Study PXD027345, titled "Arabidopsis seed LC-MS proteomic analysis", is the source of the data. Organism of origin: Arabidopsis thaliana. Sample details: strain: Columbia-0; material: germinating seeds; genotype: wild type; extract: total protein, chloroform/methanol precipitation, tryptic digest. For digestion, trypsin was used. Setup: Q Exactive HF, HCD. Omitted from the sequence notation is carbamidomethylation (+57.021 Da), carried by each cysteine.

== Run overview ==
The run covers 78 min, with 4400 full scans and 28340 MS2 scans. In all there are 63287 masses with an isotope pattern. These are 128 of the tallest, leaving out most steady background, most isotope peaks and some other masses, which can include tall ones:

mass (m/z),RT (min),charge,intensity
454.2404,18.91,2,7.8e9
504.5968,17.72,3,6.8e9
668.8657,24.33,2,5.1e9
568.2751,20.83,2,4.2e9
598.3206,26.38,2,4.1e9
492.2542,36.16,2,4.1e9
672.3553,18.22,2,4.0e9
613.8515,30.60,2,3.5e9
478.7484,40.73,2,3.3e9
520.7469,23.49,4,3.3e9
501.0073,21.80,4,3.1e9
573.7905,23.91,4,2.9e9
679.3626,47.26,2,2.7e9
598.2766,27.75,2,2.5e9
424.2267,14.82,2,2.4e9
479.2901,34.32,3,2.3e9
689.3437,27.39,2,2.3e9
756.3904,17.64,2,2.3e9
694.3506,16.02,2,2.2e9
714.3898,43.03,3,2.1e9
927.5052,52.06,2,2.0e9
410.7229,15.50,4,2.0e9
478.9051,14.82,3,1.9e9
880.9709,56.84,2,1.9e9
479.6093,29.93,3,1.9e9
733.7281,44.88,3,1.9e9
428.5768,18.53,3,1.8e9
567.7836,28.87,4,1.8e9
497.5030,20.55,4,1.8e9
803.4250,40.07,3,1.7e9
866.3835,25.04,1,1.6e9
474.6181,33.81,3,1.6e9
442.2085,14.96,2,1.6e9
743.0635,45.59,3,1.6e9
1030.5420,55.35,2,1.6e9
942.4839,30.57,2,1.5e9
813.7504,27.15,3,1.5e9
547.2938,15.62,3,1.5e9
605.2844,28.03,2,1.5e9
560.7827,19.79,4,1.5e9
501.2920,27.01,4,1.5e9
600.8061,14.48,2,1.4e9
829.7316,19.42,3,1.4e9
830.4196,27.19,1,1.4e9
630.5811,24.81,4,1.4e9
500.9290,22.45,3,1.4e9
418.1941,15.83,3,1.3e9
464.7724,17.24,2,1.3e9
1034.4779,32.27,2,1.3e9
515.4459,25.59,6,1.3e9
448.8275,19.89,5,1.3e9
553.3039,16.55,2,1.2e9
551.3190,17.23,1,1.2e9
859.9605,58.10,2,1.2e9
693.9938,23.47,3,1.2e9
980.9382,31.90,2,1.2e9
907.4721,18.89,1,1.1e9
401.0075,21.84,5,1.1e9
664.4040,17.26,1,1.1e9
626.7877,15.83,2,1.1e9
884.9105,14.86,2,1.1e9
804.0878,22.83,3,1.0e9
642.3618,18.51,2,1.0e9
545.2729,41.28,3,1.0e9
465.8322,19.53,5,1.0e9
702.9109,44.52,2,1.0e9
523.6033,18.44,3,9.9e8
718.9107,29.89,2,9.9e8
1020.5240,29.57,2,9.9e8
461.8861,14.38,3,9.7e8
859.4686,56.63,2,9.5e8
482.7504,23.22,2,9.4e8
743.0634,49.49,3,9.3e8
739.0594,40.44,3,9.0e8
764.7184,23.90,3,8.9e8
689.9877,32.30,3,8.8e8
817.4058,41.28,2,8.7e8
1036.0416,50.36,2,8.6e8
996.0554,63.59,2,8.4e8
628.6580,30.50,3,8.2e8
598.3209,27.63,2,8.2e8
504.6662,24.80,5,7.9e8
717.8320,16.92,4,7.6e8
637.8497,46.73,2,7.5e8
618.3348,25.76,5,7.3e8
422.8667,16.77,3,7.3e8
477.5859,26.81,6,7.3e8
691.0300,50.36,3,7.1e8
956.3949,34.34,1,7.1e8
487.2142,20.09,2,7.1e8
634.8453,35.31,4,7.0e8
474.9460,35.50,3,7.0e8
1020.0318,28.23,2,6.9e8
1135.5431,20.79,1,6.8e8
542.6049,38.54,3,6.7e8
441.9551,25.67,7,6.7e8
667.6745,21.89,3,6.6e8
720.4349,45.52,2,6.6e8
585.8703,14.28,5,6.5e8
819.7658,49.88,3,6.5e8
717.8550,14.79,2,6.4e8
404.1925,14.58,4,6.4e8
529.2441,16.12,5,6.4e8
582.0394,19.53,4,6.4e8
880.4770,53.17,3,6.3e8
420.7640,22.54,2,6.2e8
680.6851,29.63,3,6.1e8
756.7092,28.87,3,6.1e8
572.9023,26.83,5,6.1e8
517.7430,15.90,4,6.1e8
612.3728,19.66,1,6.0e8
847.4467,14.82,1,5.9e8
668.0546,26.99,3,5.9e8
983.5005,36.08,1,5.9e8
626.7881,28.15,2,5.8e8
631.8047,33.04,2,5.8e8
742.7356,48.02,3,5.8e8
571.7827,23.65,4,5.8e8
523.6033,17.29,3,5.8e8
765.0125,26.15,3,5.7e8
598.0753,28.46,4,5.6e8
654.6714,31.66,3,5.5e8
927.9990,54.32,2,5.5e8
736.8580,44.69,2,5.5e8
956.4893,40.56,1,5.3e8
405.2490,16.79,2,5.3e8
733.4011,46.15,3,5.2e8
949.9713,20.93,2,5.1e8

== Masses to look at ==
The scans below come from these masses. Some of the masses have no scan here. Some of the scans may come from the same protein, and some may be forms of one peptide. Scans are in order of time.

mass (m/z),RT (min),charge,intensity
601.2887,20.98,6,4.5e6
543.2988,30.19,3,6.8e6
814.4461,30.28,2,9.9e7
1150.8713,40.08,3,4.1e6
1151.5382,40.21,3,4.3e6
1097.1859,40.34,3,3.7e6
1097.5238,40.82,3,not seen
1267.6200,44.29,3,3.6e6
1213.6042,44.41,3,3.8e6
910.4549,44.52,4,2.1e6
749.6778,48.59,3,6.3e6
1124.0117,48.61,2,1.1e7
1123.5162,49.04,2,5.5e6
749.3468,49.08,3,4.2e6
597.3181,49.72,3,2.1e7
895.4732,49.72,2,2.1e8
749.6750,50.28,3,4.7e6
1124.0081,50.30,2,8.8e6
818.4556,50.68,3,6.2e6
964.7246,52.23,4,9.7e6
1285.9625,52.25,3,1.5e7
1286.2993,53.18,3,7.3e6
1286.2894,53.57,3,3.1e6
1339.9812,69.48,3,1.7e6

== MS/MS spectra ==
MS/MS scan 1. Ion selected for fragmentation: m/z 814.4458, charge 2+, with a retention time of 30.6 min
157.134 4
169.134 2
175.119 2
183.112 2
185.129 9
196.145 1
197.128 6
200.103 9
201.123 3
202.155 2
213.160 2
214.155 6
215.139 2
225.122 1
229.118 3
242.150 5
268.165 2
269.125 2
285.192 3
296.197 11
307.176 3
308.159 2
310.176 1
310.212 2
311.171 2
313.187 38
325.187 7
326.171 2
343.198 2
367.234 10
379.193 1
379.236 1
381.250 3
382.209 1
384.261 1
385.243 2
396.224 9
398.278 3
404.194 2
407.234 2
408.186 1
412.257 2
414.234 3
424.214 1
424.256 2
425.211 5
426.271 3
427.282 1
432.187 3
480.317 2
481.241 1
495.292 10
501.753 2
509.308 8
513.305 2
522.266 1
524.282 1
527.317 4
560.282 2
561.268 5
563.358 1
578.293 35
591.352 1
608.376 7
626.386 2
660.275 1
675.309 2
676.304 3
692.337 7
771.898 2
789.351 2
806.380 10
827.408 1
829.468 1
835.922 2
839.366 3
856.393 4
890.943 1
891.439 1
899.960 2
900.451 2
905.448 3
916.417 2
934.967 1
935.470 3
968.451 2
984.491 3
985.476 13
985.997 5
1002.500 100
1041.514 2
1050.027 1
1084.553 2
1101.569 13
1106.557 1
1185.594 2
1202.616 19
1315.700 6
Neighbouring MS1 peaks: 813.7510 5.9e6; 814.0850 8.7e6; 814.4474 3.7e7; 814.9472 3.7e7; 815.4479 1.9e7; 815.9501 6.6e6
Matched peaks:
157.134 → a2
169.134 → internal VP-CO
183.112 → internal TV-H2O
185.129 → b2
197.128 → internal VP
200.103 → internal AQ
201.123 → internal TV
214.155 → internal QI-CO
215.139 → internal IT
242.150 → internal QI
269.125 → internal NPG
285.192 → a3
296.197 → internal VPV
310.176 → y2
311.171 → internal PVN
313.187 → b3
325.187 → internal QIT-H2O
343.198 → internal QIT
398.278 → a4
414.234 → internal AQIT
424.214 → y3
426.271 → b4
432.187 → internal PGNY
481.241 → y4
501.753 → y9²⁺
509.308 → b5-H2O
522.266 → internal PVNNP
527.317 → b5
561.268 → y5-NH3
578.293 → y5
608.376 → b6-H2O
626.386 → b6
675.309 → y6-NH3
692.337 → y6
789.351 → y7-NH3
806.380 → y7
905.448 → y8
985.476 → y9-NH3
1002.500 → y9
1101.569 → y10
1185.594 → y11-NH3
1202.616 → y11
1315.700 → y12
Ranked matches:
* LAQITVPVNNPGNYK (99%)
Protein: Vicilin-like seed storage protein At3g22640 (PAP85, Q9LUJ7)

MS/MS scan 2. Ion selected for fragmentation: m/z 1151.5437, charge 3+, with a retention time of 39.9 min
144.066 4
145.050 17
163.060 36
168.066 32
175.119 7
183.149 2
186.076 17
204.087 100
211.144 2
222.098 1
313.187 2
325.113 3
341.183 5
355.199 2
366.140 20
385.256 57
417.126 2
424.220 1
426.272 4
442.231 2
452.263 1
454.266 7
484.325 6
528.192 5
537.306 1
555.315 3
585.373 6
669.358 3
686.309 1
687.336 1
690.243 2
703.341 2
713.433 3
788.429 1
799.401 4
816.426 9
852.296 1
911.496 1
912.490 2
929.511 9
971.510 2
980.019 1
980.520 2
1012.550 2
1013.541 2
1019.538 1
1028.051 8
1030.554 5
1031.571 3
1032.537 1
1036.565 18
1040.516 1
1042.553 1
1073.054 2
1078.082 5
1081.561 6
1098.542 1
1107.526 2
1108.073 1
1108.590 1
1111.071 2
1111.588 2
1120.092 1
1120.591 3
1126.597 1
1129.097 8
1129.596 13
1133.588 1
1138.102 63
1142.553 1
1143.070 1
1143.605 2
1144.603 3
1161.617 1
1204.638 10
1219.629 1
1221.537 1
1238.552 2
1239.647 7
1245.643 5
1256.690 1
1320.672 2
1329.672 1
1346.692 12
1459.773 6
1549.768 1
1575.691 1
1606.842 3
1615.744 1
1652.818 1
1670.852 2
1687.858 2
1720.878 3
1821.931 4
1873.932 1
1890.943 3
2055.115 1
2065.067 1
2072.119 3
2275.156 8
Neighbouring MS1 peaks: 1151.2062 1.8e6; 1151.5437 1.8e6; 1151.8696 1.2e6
Matched peaks:
144.066 → HexNAc fragment oxonium
168.066 → HexNAc-2H2O oxonium
175.119 → y1
183.149 → a2
186.076 → HexNAc-H2O oxonium
204.087 → HexNAc oxonium
211.144 → b2
341.183 → internal PSGV
355.199 → b4
366.140 → HexHexNAc oxonium
385.256 → y3
426.272 → a5
442.231 → internal PSGVT
454.266 → b5
484.325 → y4
528.192 → Hex2HexNAc oxonium
537.306 → b6-H2O
555.315 → b6
585.373 → y5
669.358 → b7
713.433 → y6
788.429 → a8
799.401 → b8-NH3
816.426 → b8
911.496 → b9-H2O
912.490 → b9-NH3
929.511 → b9
971.510 → y18-NH3²⁺
980.019 → y18²⁺
980.520 → y18²⁺+i
1012.550 → b10-H2O
1030.554 → b10
1036.565 → Y0²⁺
1126.597 → b11-H2O
1138.102 → Y1²⁺
1143.605 → y10
1144.603 → b11
1245.643 → b12
1256.690 → y11
1320.672 → Y3²⁺
1670.852 → b16-NH3
1687.858 → b16
2072.119 → Y0
Ranked matches:
* IPSGVTNFITNTN(+1378.48)QTVPLR as its M+2 isotope (90%)
Protein: Vicilin-like seed storage protein At3g22640 (PAP85, Q9LUJ7)

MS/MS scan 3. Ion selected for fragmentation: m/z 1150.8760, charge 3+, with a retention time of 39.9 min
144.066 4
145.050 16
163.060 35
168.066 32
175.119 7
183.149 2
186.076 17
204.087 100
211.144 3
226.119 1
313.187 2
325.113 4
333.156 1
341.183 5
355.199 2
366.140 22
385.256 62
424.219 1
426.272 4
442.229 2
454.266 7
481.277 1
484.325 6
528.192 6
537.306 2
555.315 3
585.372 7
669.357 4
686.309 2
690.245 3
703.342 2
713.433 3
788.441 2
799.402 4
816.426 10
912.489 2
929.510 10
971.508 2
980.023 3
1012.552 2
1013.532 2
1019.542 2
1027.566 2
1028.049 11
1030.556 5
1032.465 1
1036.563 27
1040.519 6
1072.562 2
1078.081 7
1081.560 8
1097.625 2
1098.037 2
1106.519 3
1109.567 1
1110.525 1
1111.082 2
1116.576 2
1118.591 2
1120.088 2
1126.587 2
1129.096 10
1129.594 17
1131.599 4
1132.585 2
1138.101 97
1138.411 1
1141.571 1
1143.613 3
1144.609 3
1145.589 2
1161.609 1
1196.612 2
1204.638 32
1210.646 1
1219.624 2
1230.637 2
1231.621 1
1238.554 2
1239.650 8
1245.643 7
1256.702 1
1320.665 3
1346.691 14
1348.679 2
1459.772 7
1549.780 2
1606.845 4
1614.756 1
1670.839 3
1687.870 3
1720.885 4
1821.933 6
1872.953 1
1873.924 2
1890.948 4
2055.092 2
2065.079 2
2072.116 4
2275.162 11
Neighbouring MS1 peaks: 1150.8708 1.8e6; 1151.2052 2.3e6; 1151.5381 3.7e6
Matched peaks:
144.066 → HexNAc fragment oxonium
168.066 → HexNAc-2H2O oxonium
175.119 → y1
183.149 → a2
186.076 → HexNAc-H2O oxonium
204.087 → HexNAc oxonium
211.144 → b2
341.183 → internal PSGV
355.199 → b4
366.140 → HexHexNAc oxonium
385.256 → y3
426.272 → a5
442.229 → internal PSGVT
454.266 → b5
484.325 → y4
528.192 → Hex2HexNAc oxonium
537.306 → b6-H2O
555.315 → b6
585.372 → y5
669.357 → b7
713.433 → y6
799.402 → b8-NH3
816.426 → b8
912.489 → b9-NH3
929.510 → b9
971.508 → y18-NH3²⁺
980.023 → y18²⁺
1012.552 → b10-H2O
1013.532 → b10-NH3
1030.556 → b10
1036.563 → Y0²⁺
1126.587 → b11-H2O
1138.101 → Y1²⁺
1143.613 → y10
1144.609 → b11
1245.643 → b12
1256.702 → y11
1320.665 → Y3²⁺
1670.839 → b16-NH3
1687.870 → b16
2072.116 → Y0
Ranked matches:
* IPSGVTNFITNTNQTVPLR with an N-glycan of about 1378 Da, composition not settled (90%)
Protein: Vicilin-like seed storage protein At3g22640 (PAP85, Q9LUJ7)

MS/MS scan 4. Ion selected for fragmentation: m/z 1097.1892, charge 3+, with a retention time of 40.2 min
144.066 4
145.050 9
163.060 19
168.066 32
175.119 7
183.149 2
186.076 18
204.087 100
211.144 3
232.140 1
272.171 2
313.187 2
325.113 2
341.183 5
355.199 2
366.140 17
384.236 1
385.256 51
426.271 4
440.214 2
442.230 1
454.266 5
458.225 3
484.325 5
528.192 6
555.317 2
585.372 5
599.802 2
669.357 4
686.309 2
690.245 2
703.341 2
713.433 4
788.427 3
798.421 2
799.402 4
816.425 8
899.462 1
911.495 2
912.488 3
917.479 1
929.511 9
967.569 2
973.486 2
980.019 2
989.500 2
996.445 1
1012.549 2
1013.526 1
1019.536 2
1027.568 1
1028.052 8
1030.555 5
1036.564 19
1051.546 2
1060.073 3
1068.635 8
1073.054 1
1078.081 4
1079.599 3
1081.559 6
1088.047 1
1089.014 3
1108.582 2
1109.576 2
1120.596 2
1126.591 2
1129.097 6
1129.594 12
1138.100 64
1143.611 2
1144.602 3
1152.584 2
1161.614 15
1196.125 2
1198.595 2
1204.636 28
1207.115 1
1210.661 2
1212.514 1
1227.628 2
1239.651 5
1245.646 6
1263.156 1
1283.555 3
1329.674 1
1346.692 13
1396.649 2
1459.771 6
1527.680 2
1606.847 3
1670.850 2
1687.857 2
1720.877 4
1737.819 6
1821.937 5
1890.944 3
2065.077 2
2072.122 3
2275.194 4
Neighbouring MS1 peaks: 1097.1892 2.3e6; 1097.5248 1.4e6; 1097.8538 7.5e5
Matched peaks:
144.066 → HexNAc fragment oxonium
168.066 → HexNAc-2H2O oxonium
175.119 → y1
183.149 → a2
186.076 → HexNAc-H2O oxonium
204.087 → HexNAc oxonium
211.144 → b2
341.183 → internal PSGV
355.199 → b4
366.140 → HexHexNAc oxonium
385.256 → y3
426.271 → a5
442.230 → internal PSGVT
454.266 → b5
484.325 → y4
528.192 → Hex2HexNAc oxonium
555.317 → b6
585.372 → y5
669.357 → b7
713.433 → y6
788.427 → a8
798.421 → b8-H2O
799.402 → b8-NH3
816.425 → b8
911.495 → b9-H2O
912.488 → b9-NH3
929.511 → b9
980.019 → y18²⁺
1012.549 → b10-H2O
1013.526 → b10-NH3
1030.555 → b10
1036.564 → Y0²⁺
1126.591 → b11-H2O
1138.100 → Y1²⁺
1143.611 → y10
1144.602 → b11
1227.628 → b12-H2O
1245.646 → b12
1670.850 → b16-NH3
1687.857 → b16
2072.122 → Y0
2275.194 → Y1
Ranked matches:
* IPSGVTNFITNTN(+1216.42)QTVPLR as its M+1 isotope (90%)
Protein: Vicilin-like seed storage protein At3g22640 (PAP85, Q9LUJ7)

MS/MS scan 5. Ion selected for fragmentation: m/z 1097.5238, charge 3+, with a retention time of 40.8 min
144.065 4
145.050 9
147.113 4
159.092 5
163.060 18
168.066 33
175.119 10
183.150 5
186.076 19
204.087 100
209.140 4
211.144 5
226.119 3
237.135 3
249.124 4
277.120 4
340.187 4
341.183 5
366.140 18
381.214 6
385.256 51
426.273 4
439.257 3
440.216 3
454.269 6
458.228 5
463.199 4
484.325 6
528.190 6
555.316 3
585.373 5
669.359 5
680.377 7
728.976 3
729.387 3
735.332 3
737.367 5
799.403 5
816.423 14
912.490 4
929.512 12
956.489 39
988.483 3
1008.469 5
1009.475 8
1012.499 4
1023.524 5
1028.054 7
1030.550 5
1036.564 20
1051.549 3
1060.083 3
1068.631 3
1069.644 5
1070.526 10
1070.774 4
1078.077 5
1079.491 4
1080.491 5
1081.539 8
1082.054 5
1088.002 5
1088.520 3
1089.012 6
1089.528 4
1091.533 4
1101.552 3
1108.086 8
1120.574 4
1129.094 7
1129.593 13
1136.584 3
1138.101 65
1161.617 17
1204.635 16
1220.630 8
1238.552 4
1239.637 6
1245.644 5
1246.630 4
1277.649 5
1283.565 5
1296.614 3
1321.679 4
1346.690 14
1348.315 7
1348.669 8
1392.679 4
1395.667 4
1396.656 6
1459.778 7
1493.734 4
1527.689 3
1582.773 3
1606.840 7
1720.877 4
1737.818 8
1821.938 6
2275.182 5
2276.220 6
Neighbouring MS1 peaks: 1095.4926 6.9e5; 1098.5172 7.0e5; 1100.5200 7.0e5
Matched peaks:
144.065 → HexNAc fragment oxonium
168.066 → HexNAc-2H2O oxonium
175.119 → y1
183.150 → a2
186.076 → HexNAc-H2O oxonium
204.087 → HexNAc oxonium
211.144 → b2
341.183 → internal PSGV
366.140 → HexHexNAc oxonium
385.256 → y3
426.273 → a5
454.269 → b5
484.325 → y4
528.190 → Hex2HexNAc oxonium
555.316 → b6
585.373 → y5
669.359 → b7
799.403 → b8-NH3
816.423 → b8
912.490 → b9-NH3
929.512 → b9
1030.550 → b10
1036.564 → Y0²⁺
1138.101 → Y1²⁺
1239.637 → Y2²⁺
1245.644 → b12
2275.182 → Y1
Ranked matches:
* IPSGVTNFITNTN(+1216.42)QTVPLR as its M+2 isotope (90%)
Protein: Vicilin-like seed storage protein At3g22640 (PAP85, Q9LUJ7)

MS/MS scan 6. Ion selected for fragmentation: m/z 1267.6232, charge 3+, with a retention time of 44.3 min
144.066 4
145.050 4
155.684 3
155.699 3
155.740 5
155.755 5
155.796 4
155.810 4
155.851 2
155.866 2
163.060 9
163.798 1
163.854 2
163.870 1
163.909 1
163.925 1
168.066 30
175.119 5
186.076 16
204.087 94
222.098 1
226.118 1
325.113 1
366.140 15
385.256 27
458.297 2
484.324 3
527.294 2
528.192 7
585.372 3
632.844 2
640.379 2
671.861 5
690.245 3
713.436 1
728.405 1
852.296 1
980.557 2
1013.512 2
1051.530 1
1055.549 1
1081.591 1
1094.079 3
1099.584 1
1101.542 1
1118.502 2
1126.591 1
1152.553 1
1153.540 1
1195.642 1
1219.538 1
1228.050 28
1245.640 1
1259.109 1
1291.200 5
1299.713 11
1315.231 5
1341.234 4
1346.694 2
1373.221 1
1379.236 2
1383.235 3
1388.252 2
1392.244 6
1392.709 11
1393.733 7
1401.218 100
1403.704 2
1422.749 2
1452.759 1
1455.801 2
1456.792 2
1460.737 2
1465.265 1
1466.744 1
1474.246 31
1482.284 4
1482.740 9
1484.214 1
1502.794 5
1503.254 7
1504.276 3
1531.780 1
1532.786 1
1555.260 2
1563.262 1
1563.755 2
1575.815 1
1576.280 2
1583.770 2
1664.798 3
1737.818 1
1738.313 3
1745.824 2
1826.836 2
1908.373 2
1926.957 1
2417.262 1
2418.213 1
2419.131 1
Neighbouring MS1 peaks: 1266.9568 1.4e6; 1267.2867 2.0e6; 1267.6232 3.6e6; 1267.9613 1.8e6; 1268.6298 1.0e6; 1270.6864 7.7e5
Matched peaks:
144.066 → HexNAc fragment oxonium
168.066 → HexNAc-2H2O oxonium
175.119 → y1
186.076 → HexNAc-H2O oxonium
204.087 → HexNAc oxonium
366.140 → HexHexNAc oxonium
385.256 → y3
484.324 → y4
527.294 → b5
528.192 → Hex2HexNAc oxonium
585.372 → y5
640.379 → b6
671.861 → b13²⁺
713.436 → y6
728.405 → b14²⁺
980.557 → b10
1081.591 → b11
1126.591 → y10-NH3
1195.642 → b12
1299.713 → Y0²⁺
1455.801 → b14
1456.792 → b14+i
1502.794 → Y2²⁺
1575.815 → Y2+Fuc²⁺
Ranked matches:
* GDVVRIPSGVTNFITNTNQTVPLR plus an N-glycan near 1200 Da; its composition is open, taking the precursor as the M+2 isotope peak (90%)
Protein: Vicilin-like seed storage protein At3g22640 (PAP85, Q9LUJ7)

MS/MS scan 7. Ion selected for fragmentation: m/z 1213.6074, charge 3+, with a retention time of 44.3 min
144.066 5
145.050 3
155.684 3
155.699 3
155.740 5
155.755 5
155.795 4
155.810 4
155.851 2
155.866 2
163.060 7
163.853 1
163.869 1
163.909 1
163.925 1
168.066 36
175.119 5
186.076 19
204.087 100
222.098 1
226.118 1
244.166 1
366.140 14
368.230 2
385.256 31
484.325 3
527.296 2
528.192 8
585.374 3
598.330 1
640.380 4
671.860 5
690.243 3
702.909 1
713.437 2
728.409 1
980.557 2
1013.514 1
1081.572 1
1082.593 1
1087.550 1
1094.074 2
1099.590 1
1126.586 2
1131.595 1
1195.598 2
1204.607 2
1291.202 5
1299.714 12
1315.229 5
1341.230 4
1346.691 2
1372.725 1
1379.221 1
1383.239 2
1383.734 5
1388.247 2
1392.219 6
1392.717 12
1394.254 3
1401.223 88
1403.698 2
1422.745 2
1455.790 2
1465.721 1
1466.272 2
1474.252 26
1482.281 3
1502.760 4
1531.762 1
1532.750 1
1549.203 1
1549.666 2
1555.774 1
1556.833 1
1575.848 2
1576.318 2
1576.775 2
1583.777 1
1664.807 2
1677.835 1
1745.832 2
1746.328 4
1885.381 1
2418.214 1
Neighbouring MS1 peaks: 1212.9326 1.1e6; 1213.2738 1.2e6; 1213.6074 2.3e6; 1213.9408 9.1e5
Matched peaks: no assignments
Ranked matches: no confident match

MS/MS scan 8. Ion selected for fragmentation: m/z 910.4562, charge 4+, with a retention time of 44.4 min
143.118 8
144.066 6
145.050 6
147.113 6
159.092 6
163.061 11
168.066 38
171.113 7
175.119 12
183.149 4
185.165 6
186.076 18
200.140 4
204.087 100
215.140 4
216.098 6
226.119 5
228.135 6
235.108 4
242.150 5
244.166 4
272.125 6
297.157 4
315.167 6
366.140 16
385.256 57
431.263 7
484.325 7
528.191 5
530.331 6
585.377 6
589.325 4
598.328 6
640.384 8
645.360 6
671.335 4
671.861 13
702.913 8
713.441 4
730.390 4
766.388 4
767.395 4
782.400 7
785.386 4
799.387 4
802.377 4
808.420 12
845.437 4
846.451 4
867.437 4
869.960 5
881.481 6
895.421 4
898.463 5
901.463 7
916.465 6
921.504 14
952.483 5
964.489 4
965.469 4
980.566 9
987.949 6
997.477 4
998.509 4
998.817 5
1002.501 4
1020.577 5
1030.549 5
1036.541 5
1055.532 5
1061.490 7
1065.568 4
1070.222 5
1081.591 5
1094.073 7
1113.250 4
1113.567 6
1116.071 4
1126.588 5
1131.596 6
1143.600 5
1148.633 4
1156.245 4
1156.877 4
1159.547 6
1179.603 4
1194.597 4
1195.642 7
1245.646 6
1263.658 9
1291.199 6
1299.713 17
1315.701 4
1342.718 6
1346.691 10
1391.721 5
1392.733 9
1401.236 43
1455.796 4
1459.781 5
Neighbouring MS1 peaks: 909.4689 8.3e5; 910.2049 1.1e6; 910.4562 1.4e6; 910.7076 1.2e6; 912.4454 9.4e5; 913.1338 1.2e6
Matched peaks:
144.066 → HexNAc fragment oxonium
168.066 → HexNAc-2H2O oxonium
175.119 → y1
186.076 → HexNAc-H2O oxonium
204.087 → HexNAc oxonium
215.140 → internal IT
216.098 → internal TN
272.125 → b3
297.157 → internal VTN-H2O
315.167 → internal VTN
366.140 → HexHexNAc oxonium
385.256 → y3
484.325 → y4
528.191 → Hex2HexNAc oxonium
585.377 → y5
589.325 → b12-H2O²⁺
598.328 → b12²⁺
640.384 → b6
671.861 → b13²⁺
713.441 → y6
881.481 → b9
980.566 → b10
998.509 → b19-H2O²⁺
1081.591 → b11
1126.588 → y10-NH3
1143.600 → y10
1195.642 → b12
1299.713 → Y0²⁺
1342.718 → b13
1401.236 → Y1²⁺
1455.796 → b14
Ranked matches:
* GDVVRIPSGVTNFITNTNQTVPLR with an N-glycan of about 1038 Da, composition not settled, taking the precursor as the M+2 isotope peak (90%)
Protein: Vicilin-like seed storage protein At3g22640 (PAP85, Q9LUJ7)

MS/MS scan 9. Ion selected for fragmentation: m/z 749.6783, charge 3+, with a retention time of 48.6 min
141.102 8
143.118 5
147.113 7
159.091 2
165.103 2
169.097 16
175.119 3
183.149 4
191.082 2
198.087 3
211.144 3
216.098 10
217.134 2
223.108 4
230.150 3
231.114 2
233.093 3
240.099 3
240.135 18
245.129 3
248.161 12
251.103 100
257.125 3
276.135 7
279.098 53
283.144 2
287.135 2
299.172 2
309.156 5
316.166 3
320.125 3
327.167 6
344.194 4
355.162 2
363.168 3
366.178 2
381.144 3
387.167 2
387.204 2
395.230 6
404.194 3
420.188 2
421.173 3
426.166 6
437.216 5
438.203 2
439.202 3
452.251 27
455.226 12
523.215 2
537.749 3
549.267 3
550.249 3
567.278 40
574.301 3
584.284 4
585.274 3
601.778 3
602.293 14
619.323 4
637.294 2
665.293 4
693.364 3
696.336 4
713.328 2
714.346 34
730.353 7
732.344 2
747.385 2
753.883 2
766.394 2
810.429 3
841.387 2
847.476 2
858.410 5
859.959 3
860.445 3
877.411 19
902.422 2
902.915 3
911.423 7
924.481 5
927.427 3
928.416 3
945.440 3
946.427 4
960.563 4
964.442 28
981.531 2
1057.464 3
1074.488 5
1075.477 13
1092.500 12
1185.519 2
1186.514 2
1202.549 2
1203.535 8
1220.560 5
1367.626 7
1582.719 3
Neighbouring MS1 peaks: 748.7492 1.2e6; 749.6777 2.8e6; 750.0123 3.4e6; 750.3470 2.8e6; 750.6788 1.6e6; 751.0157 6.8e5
Matched peaks:
141.102 → internal PA-CO
147.113 → y1
169.097 → internal PA
198.087 → internal SQ-H2O
216.098 → internal SQ
217.134 → internal FP-CO
230.150 → y2-H2O
240.135 → internal PAA
245.129 → internal FP
248.161 → y2
251.103 → a2
257.125 → internal QQ
276.135 → internal QF
279.098 → b2
287.135 → internal ASQ
316.166 → internal FPA
320.125 → internal FN(+0.98)G
327.167 → internal PAAS
363.168 → internal SQF
387.204 → internal FPAA
395.230 → y3
404.194 → internal QFQ
421.173 → internal N(+0.98)GFT
426.166 → b3
452.251 → y4
455.226 → internal PAASQ
523.215 → b4
537.749 → y9-H2O²⁺
549.267 → y5-H2O
550.249 → y5-NH3
567.278 → y5
601.778 → y10-H2O²⁺
602.293 → internal PAASQF
637.294 → a6
665.293 → b6
696.336 → y6-H2O
714.346 → y6
877.411 → y7
902.422 → y16-H2O²⁺
902.915 → y16-NH3²⁺
911.423 → y16²⁺
946.427 → y8-H2O
964.442 → y8
1074.488 → y9-H2O
1075.477 → y9-NH3
1092.500 → y9
1202.549 → y10-H2O
1203.535 → y10-NH3
1220.560 → y10
1367.626 → y11
1582.719 → y13
Ranked matches:
* DYFPAASQFQQSYFN(+0.98)GFTK (99%)
Protein: Vicilin-like seed storage protein At3g22640 (PAP85, Q9LUJ7)

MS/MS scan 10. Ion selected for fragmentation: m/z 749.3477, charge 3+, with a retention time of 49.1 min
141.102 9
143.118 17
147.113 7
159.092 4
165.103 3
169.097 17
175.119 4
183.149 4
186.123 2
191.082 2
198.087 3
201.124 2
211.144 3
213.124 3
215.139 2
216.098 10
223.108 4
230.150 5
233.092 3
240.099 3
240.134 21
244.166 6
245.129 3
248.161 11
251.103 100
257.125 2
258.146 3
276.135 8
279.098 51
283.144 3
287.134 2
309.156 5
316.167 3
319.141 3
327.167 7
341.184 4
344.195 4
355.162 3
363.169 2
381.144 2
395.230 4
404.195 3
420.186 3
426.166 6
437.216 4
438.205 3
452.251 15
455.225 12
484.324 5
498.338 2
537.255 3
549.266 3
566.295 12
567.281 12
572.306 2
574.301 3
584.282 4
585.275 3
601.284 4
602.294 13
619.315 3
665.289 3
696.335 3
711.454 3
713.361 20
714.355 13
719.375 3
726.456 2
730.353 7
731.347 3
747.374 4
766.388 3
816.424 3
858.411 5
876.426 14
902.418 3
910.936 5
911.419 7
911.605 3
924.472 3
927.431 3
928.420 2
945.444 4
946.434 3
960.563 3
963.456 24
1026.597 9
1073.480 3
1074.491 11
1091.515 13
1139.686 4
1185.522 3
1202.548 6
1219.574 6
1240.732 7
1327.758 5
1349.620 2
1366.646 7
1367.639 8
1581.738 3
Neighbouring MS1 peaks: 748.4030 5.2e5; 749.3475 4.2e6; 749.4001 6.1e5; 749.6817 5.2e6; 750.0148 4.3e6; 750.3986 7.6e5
Compared with scan 9, the neutral mass is about 0.99 Da lighter. The peaks in common include that scan's b2, b3, b6, y1, y2, y3 and y4. Shifted by that mass: that scan's y5 to 566.295, y6 to 713.361, y7 to 876.426, y8 to 963.456, y9 to 1091.515.
Matched peaks:
141.102 → internal PA-CO
147.113 → y1
169.097 → internal PA
198.087 → internal SQ-H2O
216.098 → internal SQ
230.150 → y2-H2O
240.134 → internal PAA
245.129 → internal FP
248.161 → y2
251.103 → a2
257.125 → internal QQ
276.135 → internal QF
279.098 → b2
287.134 → internal ASQ
316.167 → internal FPA
319.141 → internal FNG
327.167 → internal PAAS
363.169 → internal SQF
395.230 → y3
404.195 → internal QFQ
420.186 → internal NGFT
426.166 → b3
452.251 → y4
455.225 → internal PAASQ
537.255 → y9-H2O²⁺
549.266 → y5-NH3
566.295 → y5
601.284 → y10-H2O²⁺
602.294 → internal PAASQF
665.289 → b6
696.335 → y6-NH3
713.361 → y6
858.411 → y7-H2O
876.426 → y7
902.418 → y16-NH3²⁺
910.936 → y16²⁺
945.444 → y8-H2O
946.434 → y8-NH3
963.456 → y8
1074.491 → y9-NH3
1091.515 → y9
1202.548 → y10-NH3
1219.574 → y10
1349.620 → y11-NH3
1366.646 → y11
1367.639 → y11+i
1581.738 → y13
Ranked matches:
* DYFPAASQFQQSYFNGFTK (99%)
Protein: Vicilin-like seed storage protein At3g22640 (PAP85, Q9LUJ7)

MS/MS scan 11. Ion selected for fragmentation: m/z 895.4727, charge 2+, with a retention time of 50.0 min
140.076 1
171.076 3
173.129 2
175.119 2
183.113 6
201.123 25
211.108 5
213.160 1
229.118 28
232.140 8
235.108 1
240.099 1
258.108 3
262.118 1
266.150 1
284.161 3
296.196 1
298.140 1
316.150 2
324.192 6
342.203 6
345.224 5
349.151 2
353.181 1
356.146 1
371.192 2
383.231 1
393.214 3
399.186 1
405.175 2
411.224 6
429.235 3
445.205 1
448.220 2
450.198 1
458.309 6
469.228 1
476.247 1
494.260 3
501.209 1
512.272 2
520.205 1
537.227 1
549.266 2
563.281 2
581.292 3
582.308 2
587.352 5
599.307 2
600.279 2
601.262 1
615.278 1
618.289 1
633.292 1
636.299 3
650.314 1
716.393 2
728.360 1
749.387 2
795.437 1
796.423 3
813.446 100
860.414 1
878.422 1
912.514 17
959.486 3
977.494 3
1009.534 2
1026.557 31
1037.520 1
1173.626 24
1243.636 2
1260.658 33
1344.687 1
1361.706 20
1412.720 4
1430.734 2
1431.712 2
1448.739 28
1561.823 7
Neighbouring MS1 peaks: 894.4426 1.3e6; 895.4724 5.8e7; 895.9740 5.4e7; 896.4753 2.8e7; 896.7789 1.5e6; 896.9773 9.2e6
Matched peaks:
175.119 → y1
201.123 → a2
211.108 → b2-H2O
213.160 → internal VL
229.118 → b2
232.140 → y2
235.108 → internal SF
262.118 → internal FN
324.192 → b3-H2O
342.203 → b3
345.224 → y3
349.151 → internal SFN
356.146 → internal PEE
411.224 → b4-H2O
429.235 → b4
448.220 → internal SFNV
450.198 → internal TSFN
458.309 → y4
469.228 → internal PEEL
512.272 → b5-H2O
587.352 → y5
599.307 → b6-H2O
716.393 → y6
795.437 → y7-H2O
796.423 → y7-NH3
813.446 → y7
860.414 → b8-H2O
878.422 → b8
912.514 → y8
959.486 → b9-H2O
977.494 → b9
1009.534 → y9-NH3
1026.557 → y9
1173.626 → y10
1243.636 → y11-NH3
1260.658 → y11
1344.687 → y12-NH3
1361.706 → y12
1430.734 → y13-H2O
1431.712 → y13-NH3
1448.739 → y13
1561.823 → y14
Ranked matches:
* EVLSTSFNVPEELLGR (99%)
Protein: Vicilin-like seed storage protein At3g22640 (PAP85, Q9LUJ7)

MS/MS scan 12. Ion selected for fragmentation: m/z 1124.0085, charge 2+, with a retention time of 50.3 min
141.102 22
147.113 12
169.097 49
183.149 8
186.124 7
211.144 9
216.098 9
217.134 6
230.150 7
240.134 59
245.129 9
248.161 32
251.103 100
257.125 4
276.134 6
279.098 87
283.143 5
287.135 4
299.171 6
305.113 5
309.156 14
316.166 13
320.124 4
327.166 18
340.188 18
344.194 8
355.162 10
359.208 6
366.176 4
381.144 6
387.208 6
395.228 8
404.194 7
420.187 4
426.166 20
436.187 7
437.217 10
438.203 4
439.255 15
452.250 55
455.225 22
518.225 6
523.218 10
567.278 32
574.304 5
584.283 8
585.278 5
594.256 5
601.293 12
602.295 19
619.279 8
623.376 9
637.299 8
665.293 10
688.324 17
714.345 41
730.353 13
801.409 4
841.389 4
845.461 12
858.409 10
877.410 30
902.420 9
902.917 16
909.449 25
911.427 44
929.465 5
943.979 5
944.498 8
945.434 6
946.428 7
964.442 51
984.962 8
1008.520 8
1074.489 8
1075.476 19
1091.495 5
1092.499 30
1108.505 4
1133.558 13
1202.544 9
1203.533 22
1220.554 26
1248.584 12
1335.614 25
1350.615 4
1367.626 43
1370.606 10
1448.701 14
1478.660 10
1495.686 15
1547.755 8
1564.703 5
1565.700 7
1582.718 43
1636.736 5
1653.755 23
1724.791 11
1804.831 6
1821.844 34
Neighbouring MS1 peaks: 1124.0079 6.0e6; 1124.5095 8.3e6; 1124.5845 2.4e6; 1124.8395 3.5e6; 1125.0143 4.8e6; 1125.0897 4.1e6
Same neutral mass as scan 9, in a different charge state, but 2 min later. Recurring here: that scan's y6, y7, y8, y9, y10, y11, y13 and y16²⁺.
Matched peaks:
141.102 → internal PA-CO
147.113 → y1
169.097 → internal PA
216.098 → internal SQ
217.134 → internal FP-CO
230.150 → y2-H2O
240.134 → internal PAA
245.129 → internal FP
248.161 → y2
251.103 → a2
257.125 → internal QQ
276.134 → internal QF
279.098 → b2
287.135 → internal ASQ
316.166 → internal FPA
320.124 → internal FN(+0.98)G
327.166 → internal PAAS
395.228 → y3
404.194 → internal QFQ
426.166 → b3
452.250 → y4
455.225 → internal PAASQ
523.218 → b4
567.278 → y5
594.256 → b5
602.295 → internal PAASQF
637.299 → a6
665.293 → b6
714.345 → y6
877.410 → y7
902.420 → y16-H2O²⁺
902.917 → y16-NH3²⁺
911.427 → y16²⁺
946.428 → y8-H2O
964.442 → y8
984.962 → y17²⁺
1074.489 → y9-H2O
1075.476 → y9-NH3
1092.499 → y9
1202.544 → y10-H2O
1203.533 → y10-NH3
1220.554 → y10
1367.626 → y11
1370.606 → b12
1478.660 → y12-NH3
1495.686 → y12
1564.703 → y13-H2O
1565.700 → y13-NH3
1582.718 → y13
1636.736 → y14-NH3
1653.755 → y14
1724.791 → y15
1804.831 → y16-NH3
1821.844 → y16
Ranked matches:
* DYFPAASQFQQSYFN(+0.98)GFTK (99%)
Protein: Vicilin-like seed storage protein At3g22640 (PAP85, Q9LUJ7)

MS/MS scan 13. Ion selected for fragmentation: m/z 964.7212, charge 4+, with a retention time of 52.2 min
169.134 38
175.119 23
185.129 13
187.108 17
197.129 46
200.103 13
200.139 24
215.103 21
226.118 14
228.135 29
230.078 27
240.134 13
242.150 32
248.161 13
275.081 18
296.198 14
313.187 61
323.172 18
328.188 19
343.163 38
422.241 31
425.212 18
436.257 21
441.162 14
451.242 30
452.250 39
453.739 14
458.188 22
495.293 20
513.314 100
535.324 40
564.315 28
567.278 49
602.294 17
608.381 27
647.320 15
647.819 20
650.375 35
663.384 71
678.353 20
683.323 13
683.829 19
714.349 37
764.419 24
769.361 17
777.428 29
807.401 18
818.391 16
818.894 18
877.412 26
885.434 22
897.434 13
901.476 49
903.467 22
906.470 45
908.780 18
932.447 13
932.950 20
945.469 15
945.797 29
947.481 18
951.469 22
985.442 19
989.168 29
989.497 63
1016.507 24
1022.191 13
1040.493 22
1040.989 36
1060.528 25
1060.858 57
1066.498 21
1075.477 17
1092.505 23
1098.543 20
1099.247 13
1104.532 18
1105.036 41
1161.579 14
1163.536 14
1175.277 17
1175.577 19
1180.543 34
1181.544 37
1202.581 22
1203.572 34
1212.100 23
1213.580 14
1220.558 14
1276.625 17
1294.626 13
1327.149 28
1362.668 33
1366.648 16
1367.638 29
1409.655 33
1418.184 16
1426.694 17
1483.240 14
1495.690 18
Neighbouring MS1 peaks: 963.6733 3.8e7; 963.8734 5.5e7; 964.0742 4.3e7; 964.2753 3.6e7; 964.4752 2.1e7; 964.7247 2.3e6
Relative to scan 9, the neutral mass is about 1608.84 Da heavier. Shared peaks include that scan's y2, y4, y5, y6, y7, y9, y10 and y11.
Matched peaks:
185.129 → b2
248.161 → y2
313.187 → b3
452.250 → y4
567.278 → y5
608.381 → b6-H2O
714.349 → y6
877.412 → y7
1066.498 → y18²⁺
1075.477 → y9-NH3
1092.505 → y9
1220.558 → y10
1367.638 → y11
1495.690 → y12
Ranked matches:
* LAQITVPVNNPGNYKDYFPAASQFQQSYFN(+0.98)GFTK (90%)
Protein: Vicilin-like seed storage protein At3g22640 (PAP85, Q9LUJ7)

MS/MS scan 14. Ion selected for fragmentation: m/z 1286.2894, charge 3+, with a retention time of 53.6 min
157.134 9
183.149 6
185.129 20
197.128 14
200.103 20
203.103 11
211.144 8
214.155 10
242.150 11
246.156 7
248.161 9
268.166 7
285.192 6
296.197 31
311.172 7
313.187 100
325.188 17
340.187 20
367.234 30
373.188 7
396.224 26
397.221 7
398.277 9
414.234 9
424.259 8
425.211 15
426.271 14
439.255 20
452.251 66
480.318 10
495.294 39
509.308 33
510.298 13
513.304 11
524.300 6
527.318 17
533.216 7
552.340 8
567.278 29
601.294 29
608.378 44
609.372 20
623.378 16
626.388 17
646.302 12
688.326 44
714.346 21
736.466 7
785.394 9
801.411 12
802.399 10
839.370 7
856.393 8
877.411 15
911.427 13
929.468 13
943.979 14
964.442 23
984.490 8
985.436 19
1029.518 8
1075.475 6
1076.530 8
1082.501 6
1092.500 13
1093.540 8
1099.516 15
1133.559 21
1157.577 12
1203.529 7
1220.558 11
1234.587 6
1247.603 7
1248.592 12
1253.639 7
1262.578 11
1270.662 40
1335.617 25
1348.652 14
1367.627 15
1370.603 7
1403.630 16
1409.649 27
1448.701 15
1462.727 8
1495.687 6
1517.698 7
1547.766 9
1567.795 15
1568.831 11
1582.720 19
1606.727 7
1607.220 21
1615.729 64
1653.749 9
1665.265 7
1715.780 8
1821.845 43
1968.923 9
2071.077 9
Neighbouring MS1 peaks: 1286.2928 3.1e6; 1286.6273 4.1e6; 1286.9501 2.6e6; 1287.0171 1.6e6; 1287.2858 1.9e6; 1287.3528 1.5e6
Matched peaks:
157.134 → a2
185.129 → b2
197.128 → internal VP
200.103 → internal AQ
214.155 → internal QI-CO
242.150 → internal QI
248.161 → y2
285.192 → a3
296.197 → internal VPV
311.172 → internal PVN
313.187 → b3
398.277 → a4
414.234 → internal AQIT
426.271 → b4
452.251 → y4
509.308 → b5-H2O
527.318 → b5
567.278 → y5
608.378 → b6-H2O
626.388 → b6
714.346 → y6
877.411 → y7
911.427 → y16²⁺
964.442 → y8
1075.475 → y9-NH3
1092.500 → y9
1093.540 → b20-NH3²⁺
1203.529 → y10-NH3
1220.558 → y10
1367.627 → y11
1495.687 → y12
1517.698 → y26²⁺
1582.720 → y13
1607.220 → y28-NH3²⁺
1653.749 → y14
1821.845 → y16
1968.923 → y17
Ranked matches:
* LAQITVPVNNPGNYKDYFPAASQFQQSYFN(+0.98)GFTK as its M+1 isotope (85%)
Protein: Vicilin-like seed storage protein At3g22640 (PAP85, Q9LUJ7)

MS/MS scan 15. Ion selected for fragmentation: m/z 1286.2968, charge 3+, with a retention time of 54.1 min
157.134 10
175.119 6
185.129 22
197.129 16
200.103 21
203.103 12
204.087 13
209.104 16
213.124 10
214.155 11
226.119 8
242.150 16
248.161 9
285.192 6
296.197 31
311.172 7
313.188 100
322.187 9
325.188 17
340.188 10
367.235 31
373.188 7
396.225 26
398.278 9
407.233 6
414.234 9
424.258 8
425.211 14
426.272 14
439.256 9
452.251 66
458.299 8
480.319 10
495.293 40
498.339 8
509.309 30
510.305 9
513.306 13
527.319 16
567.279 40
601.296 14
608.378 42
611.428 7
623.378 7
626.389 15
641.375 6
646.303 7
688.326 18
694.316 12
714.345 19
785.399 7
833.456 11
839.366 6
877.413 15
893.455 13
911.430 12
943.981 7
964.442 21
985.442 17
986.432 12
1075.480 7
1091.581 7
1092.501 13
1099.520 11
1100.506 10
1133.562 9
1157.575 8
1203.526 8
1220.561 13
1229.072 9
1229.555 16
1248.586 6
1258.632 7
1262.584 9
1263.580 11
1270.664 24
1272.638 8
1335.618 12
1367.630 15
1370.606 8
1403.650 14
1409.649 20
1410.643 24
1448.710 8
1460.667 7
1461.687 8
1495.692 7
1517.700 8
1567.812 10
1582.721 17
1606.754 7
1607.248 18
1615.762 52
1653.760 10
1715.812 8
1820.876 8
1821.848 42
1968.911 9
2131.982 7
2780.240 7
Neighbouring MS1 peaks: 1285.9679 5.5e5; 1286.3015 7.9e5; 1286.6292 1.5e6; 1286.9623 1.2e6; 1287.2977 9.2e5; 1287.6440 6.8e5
Matched peaks:
157.134 → a2
185.129 → b2
197.129 → internal VP
200.103 → internal AQ
214.155 → internal QI-CO
242.150 → internal QI
248.161 → y2
285.192 → a3
296.197 → internal VPV
311.172 → internal PVN
313.188 → b3
398.278 → a4
414.234 → internal AQIT
426.272 → b4
452.251 → y4
509.309 → b5-H2O
527.319 → b5
567.279 → y5
608.378 → b6-H2O
626.389 → b6
714.345 → y6
877.413 → y7
911.430 → y16²⁺
964.442 → y8
1075.480 → y9-NH3
1092.501 → y9
1203.526 → y10-NH3
1220.561 → y10
1367.630 → y11
1403.650 → y24²⁺
1460.667 → y25²⁺
1495.692 → y12
1517.700 → y26²⁺
1582.721 → y13
1606.754 → y28-H2O²⁺
1607.248 → y28-NH3²⁺
1615.762 → y28²⁺
1653.760 → y14
1715.812 → y30²⁺
1821.848 → y16
1968.911 → y17
2131.982 → y18
Ranked matches:
* LAQITVPVNNPGNYKDYFPAASQFQQSYFN(+0.98)GFTK as its M+1 isotope (90%)
Protein: Vicilin-like seed storage protein At3g22640 (PAP85, Q9LUJ7)

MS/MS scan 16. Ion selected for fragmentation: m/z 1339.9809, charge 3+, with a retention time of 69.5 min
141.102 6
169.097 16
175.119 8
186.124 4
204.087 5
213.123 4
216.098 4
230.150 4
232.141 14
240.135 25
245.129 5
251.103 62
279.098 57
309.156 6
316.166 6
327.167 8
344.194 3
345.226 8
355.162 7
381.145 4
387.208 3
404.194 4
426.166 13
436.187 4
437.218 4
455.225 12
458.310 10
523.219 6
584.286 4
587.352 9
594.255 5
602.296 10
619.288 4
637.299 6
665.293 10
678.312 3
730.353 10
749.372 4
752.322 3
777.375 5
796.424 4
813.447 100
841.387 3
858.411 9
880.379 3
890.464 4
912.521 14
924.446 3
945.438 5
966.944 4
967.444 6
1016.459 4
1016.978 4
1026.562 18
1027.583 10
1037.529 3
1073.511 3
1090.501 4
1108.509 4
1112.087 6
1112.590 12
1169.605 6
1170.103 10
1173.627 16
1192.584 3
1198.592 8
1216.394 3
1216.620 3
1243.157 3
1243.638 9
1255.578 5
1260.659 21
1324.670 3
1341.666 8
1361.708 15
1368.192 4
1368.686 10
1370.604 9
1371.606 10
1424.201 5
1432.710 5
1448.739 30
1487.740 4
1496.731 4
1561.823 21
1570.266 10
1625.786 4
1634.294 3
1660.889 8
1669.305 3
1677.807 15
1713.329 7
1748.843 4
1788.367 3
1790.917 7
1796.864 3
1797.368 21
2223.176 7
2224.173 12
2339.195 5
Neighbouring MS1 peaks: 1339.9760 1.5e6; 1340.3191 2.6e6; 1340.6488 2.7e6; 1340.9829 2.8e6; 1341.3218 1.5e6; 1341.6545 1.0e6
Against scan 9, the neutral mass is about 1770.91 Da heavier. Shared peaks include scan 9's b2, b3, b4 and b6. Shifted by that mass: scan 9's y4 to 2223.176 (y20 here).
Matched peaks:
141.102 → internal PA-CO
169.097 → internal PA
175.119 → y1
216.098 → internal SQ
230.150 → internal TK
232.141 → y2
240.135 → internal PAA
245.129 → internal FP
251.103 → a2
279.098 → b2
316.166 → internal FPA
327.167 → internal PAAS
345.226 → y3
404.194 → internal QFQ
426.166 → b3
455.225 → internal PAASQ
458.310 → y4
523.219 → b4
587.352 → y5
594.255 → b5
602.296 → internal PAASQF
637.299 → a6
665.293 → b6
752.322 → b7
796.424 → y7-NH3
813.447 → y7
880.379 → b8
912.521 → y8
1026.562 → y9
1112.087 → y20²⁺
1112.590 → y20²⁺+i
1169.605 → y21²⁺
1170.103 → y21²⁺+i
1173.627 → y10
1243.638 → y11-NH3
1260.659 → y11
1324.670 → y23²⁺
1361.708 → y12
1368.192 → y24²⁺
1368.686 → y24²⁺+i
1370.604 → b12
1371.606 → b12+i
1448.739 → y13
1487.740 → y26-NH3²⁺
1561.823 → y14
1660.889 → y15
1788.367 → y32-NH3²⁺
2223.176 → y20
2224.173 → y20+i
Ranked matches:
* DYFPAASQFQQSYFN(+0.98)GFTKEVLSTSFNVPEELLGR (90%)
Protein: Vicilin-like seed storage protein At3g22640 (PAP85, Q9LUJ7)

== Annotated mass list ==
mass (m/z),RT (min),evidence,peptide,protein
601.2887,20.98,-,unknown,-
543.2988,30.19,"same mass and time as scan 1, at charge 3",LAQITVPVNNPGNYK,PAP85
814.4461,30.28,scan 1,LAQITVPVNNPGNYK,PAP85
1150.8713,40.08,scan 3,"IPSGVTNFITNTNQTVPLR, glycosylated (about 1378 Da of glycan, composition uncertain)",PAP85
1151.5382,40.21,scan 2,IPSGVTNFITNTN(+1378.48)QTVPLR as its M+2 isotope,PAP85
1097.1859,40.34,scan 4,IPSGVTNFITNTN(+1216.42)QTVPLR as its M+1 isotope,PAP85
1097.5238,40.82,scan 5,IPSGVTNFITNTN(+1216.42)QTVPLR as its M+2 isotope,PAP85
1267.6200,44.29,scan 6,"GDVVRIPSGVTNFITNTNQTVPLR plus an N-glycan near 1200 Da; its composition is open, taking the precursor as the M+2 isotope peak",PAP85
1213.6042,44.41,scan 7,unknown,-
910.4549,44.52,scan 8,"GDVVRIPSGVTNFITNTNQTVPLR carrying about 1038 Da of N-glycan of unsettled composition, taking the precursor as the M+2 isotope peak",PAP85
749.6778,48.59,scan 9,DYFPAASQFQQSYFN(+0.98)GFTK,PAP85
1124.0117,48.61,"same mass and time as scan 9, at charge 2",DYFPAASQFQQSYFN(+0.98)GFTK,PAP85
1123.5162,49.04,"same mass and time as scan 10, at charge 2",DYFPAASQFQQSYFNGFTK,PAP85
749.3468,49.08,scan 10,DYFPAASQFQQSYFNGFTK,PAP85
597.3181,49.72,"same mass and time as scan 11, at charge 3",EVLSTSFNVPEELLGR,PAP85
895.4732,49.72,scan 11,EVLSTSFNVPEELLGR,PAP85
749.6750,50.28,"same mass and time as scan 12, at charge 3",DYFPAASQFQQSYFN(+0.98)GFTK,PAP85
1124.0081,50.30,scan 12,DYFPAASQFQQSYFN(+0.98)GFTK,PAP85
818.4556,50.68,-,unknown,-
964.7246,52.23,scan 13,LAQITVPVNNPGNYKDYFPAASQFQQSYFN(+0.98)GFTK,PAP85
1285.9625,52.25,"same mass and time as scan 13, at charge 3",LAQITVPVNNPGNYKDYFPAASQFQQSYFN(+0.98)GFTK,PAP85
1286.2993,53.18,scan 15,LAQITVPVNNPGNYKDYFPAASQFQQSYFN(+0.98)GFTK as its M+1 isotope,PAP85
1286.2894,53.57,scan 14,LAQITVPVNNPGNYKDYFPAASQFQQSYFN(+0.98)GFTK as its M+1 isotope,PAP85
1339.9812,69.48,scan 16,DYFPAASQFQQSYFN(+0.98)GFTKEVLSTSFNVPEELLGR,PAP85

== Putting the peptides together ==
- Scans 1, 2, 3, 4, 5, 6, 8, 9, 10, 11, 12, 13, 14, 15 and 16: 7 peptides of Vicilin-like seed storage protein At3g22640 (PAP85, Q9LUJ7). These scans cover residues 151-224 of its 486 residues.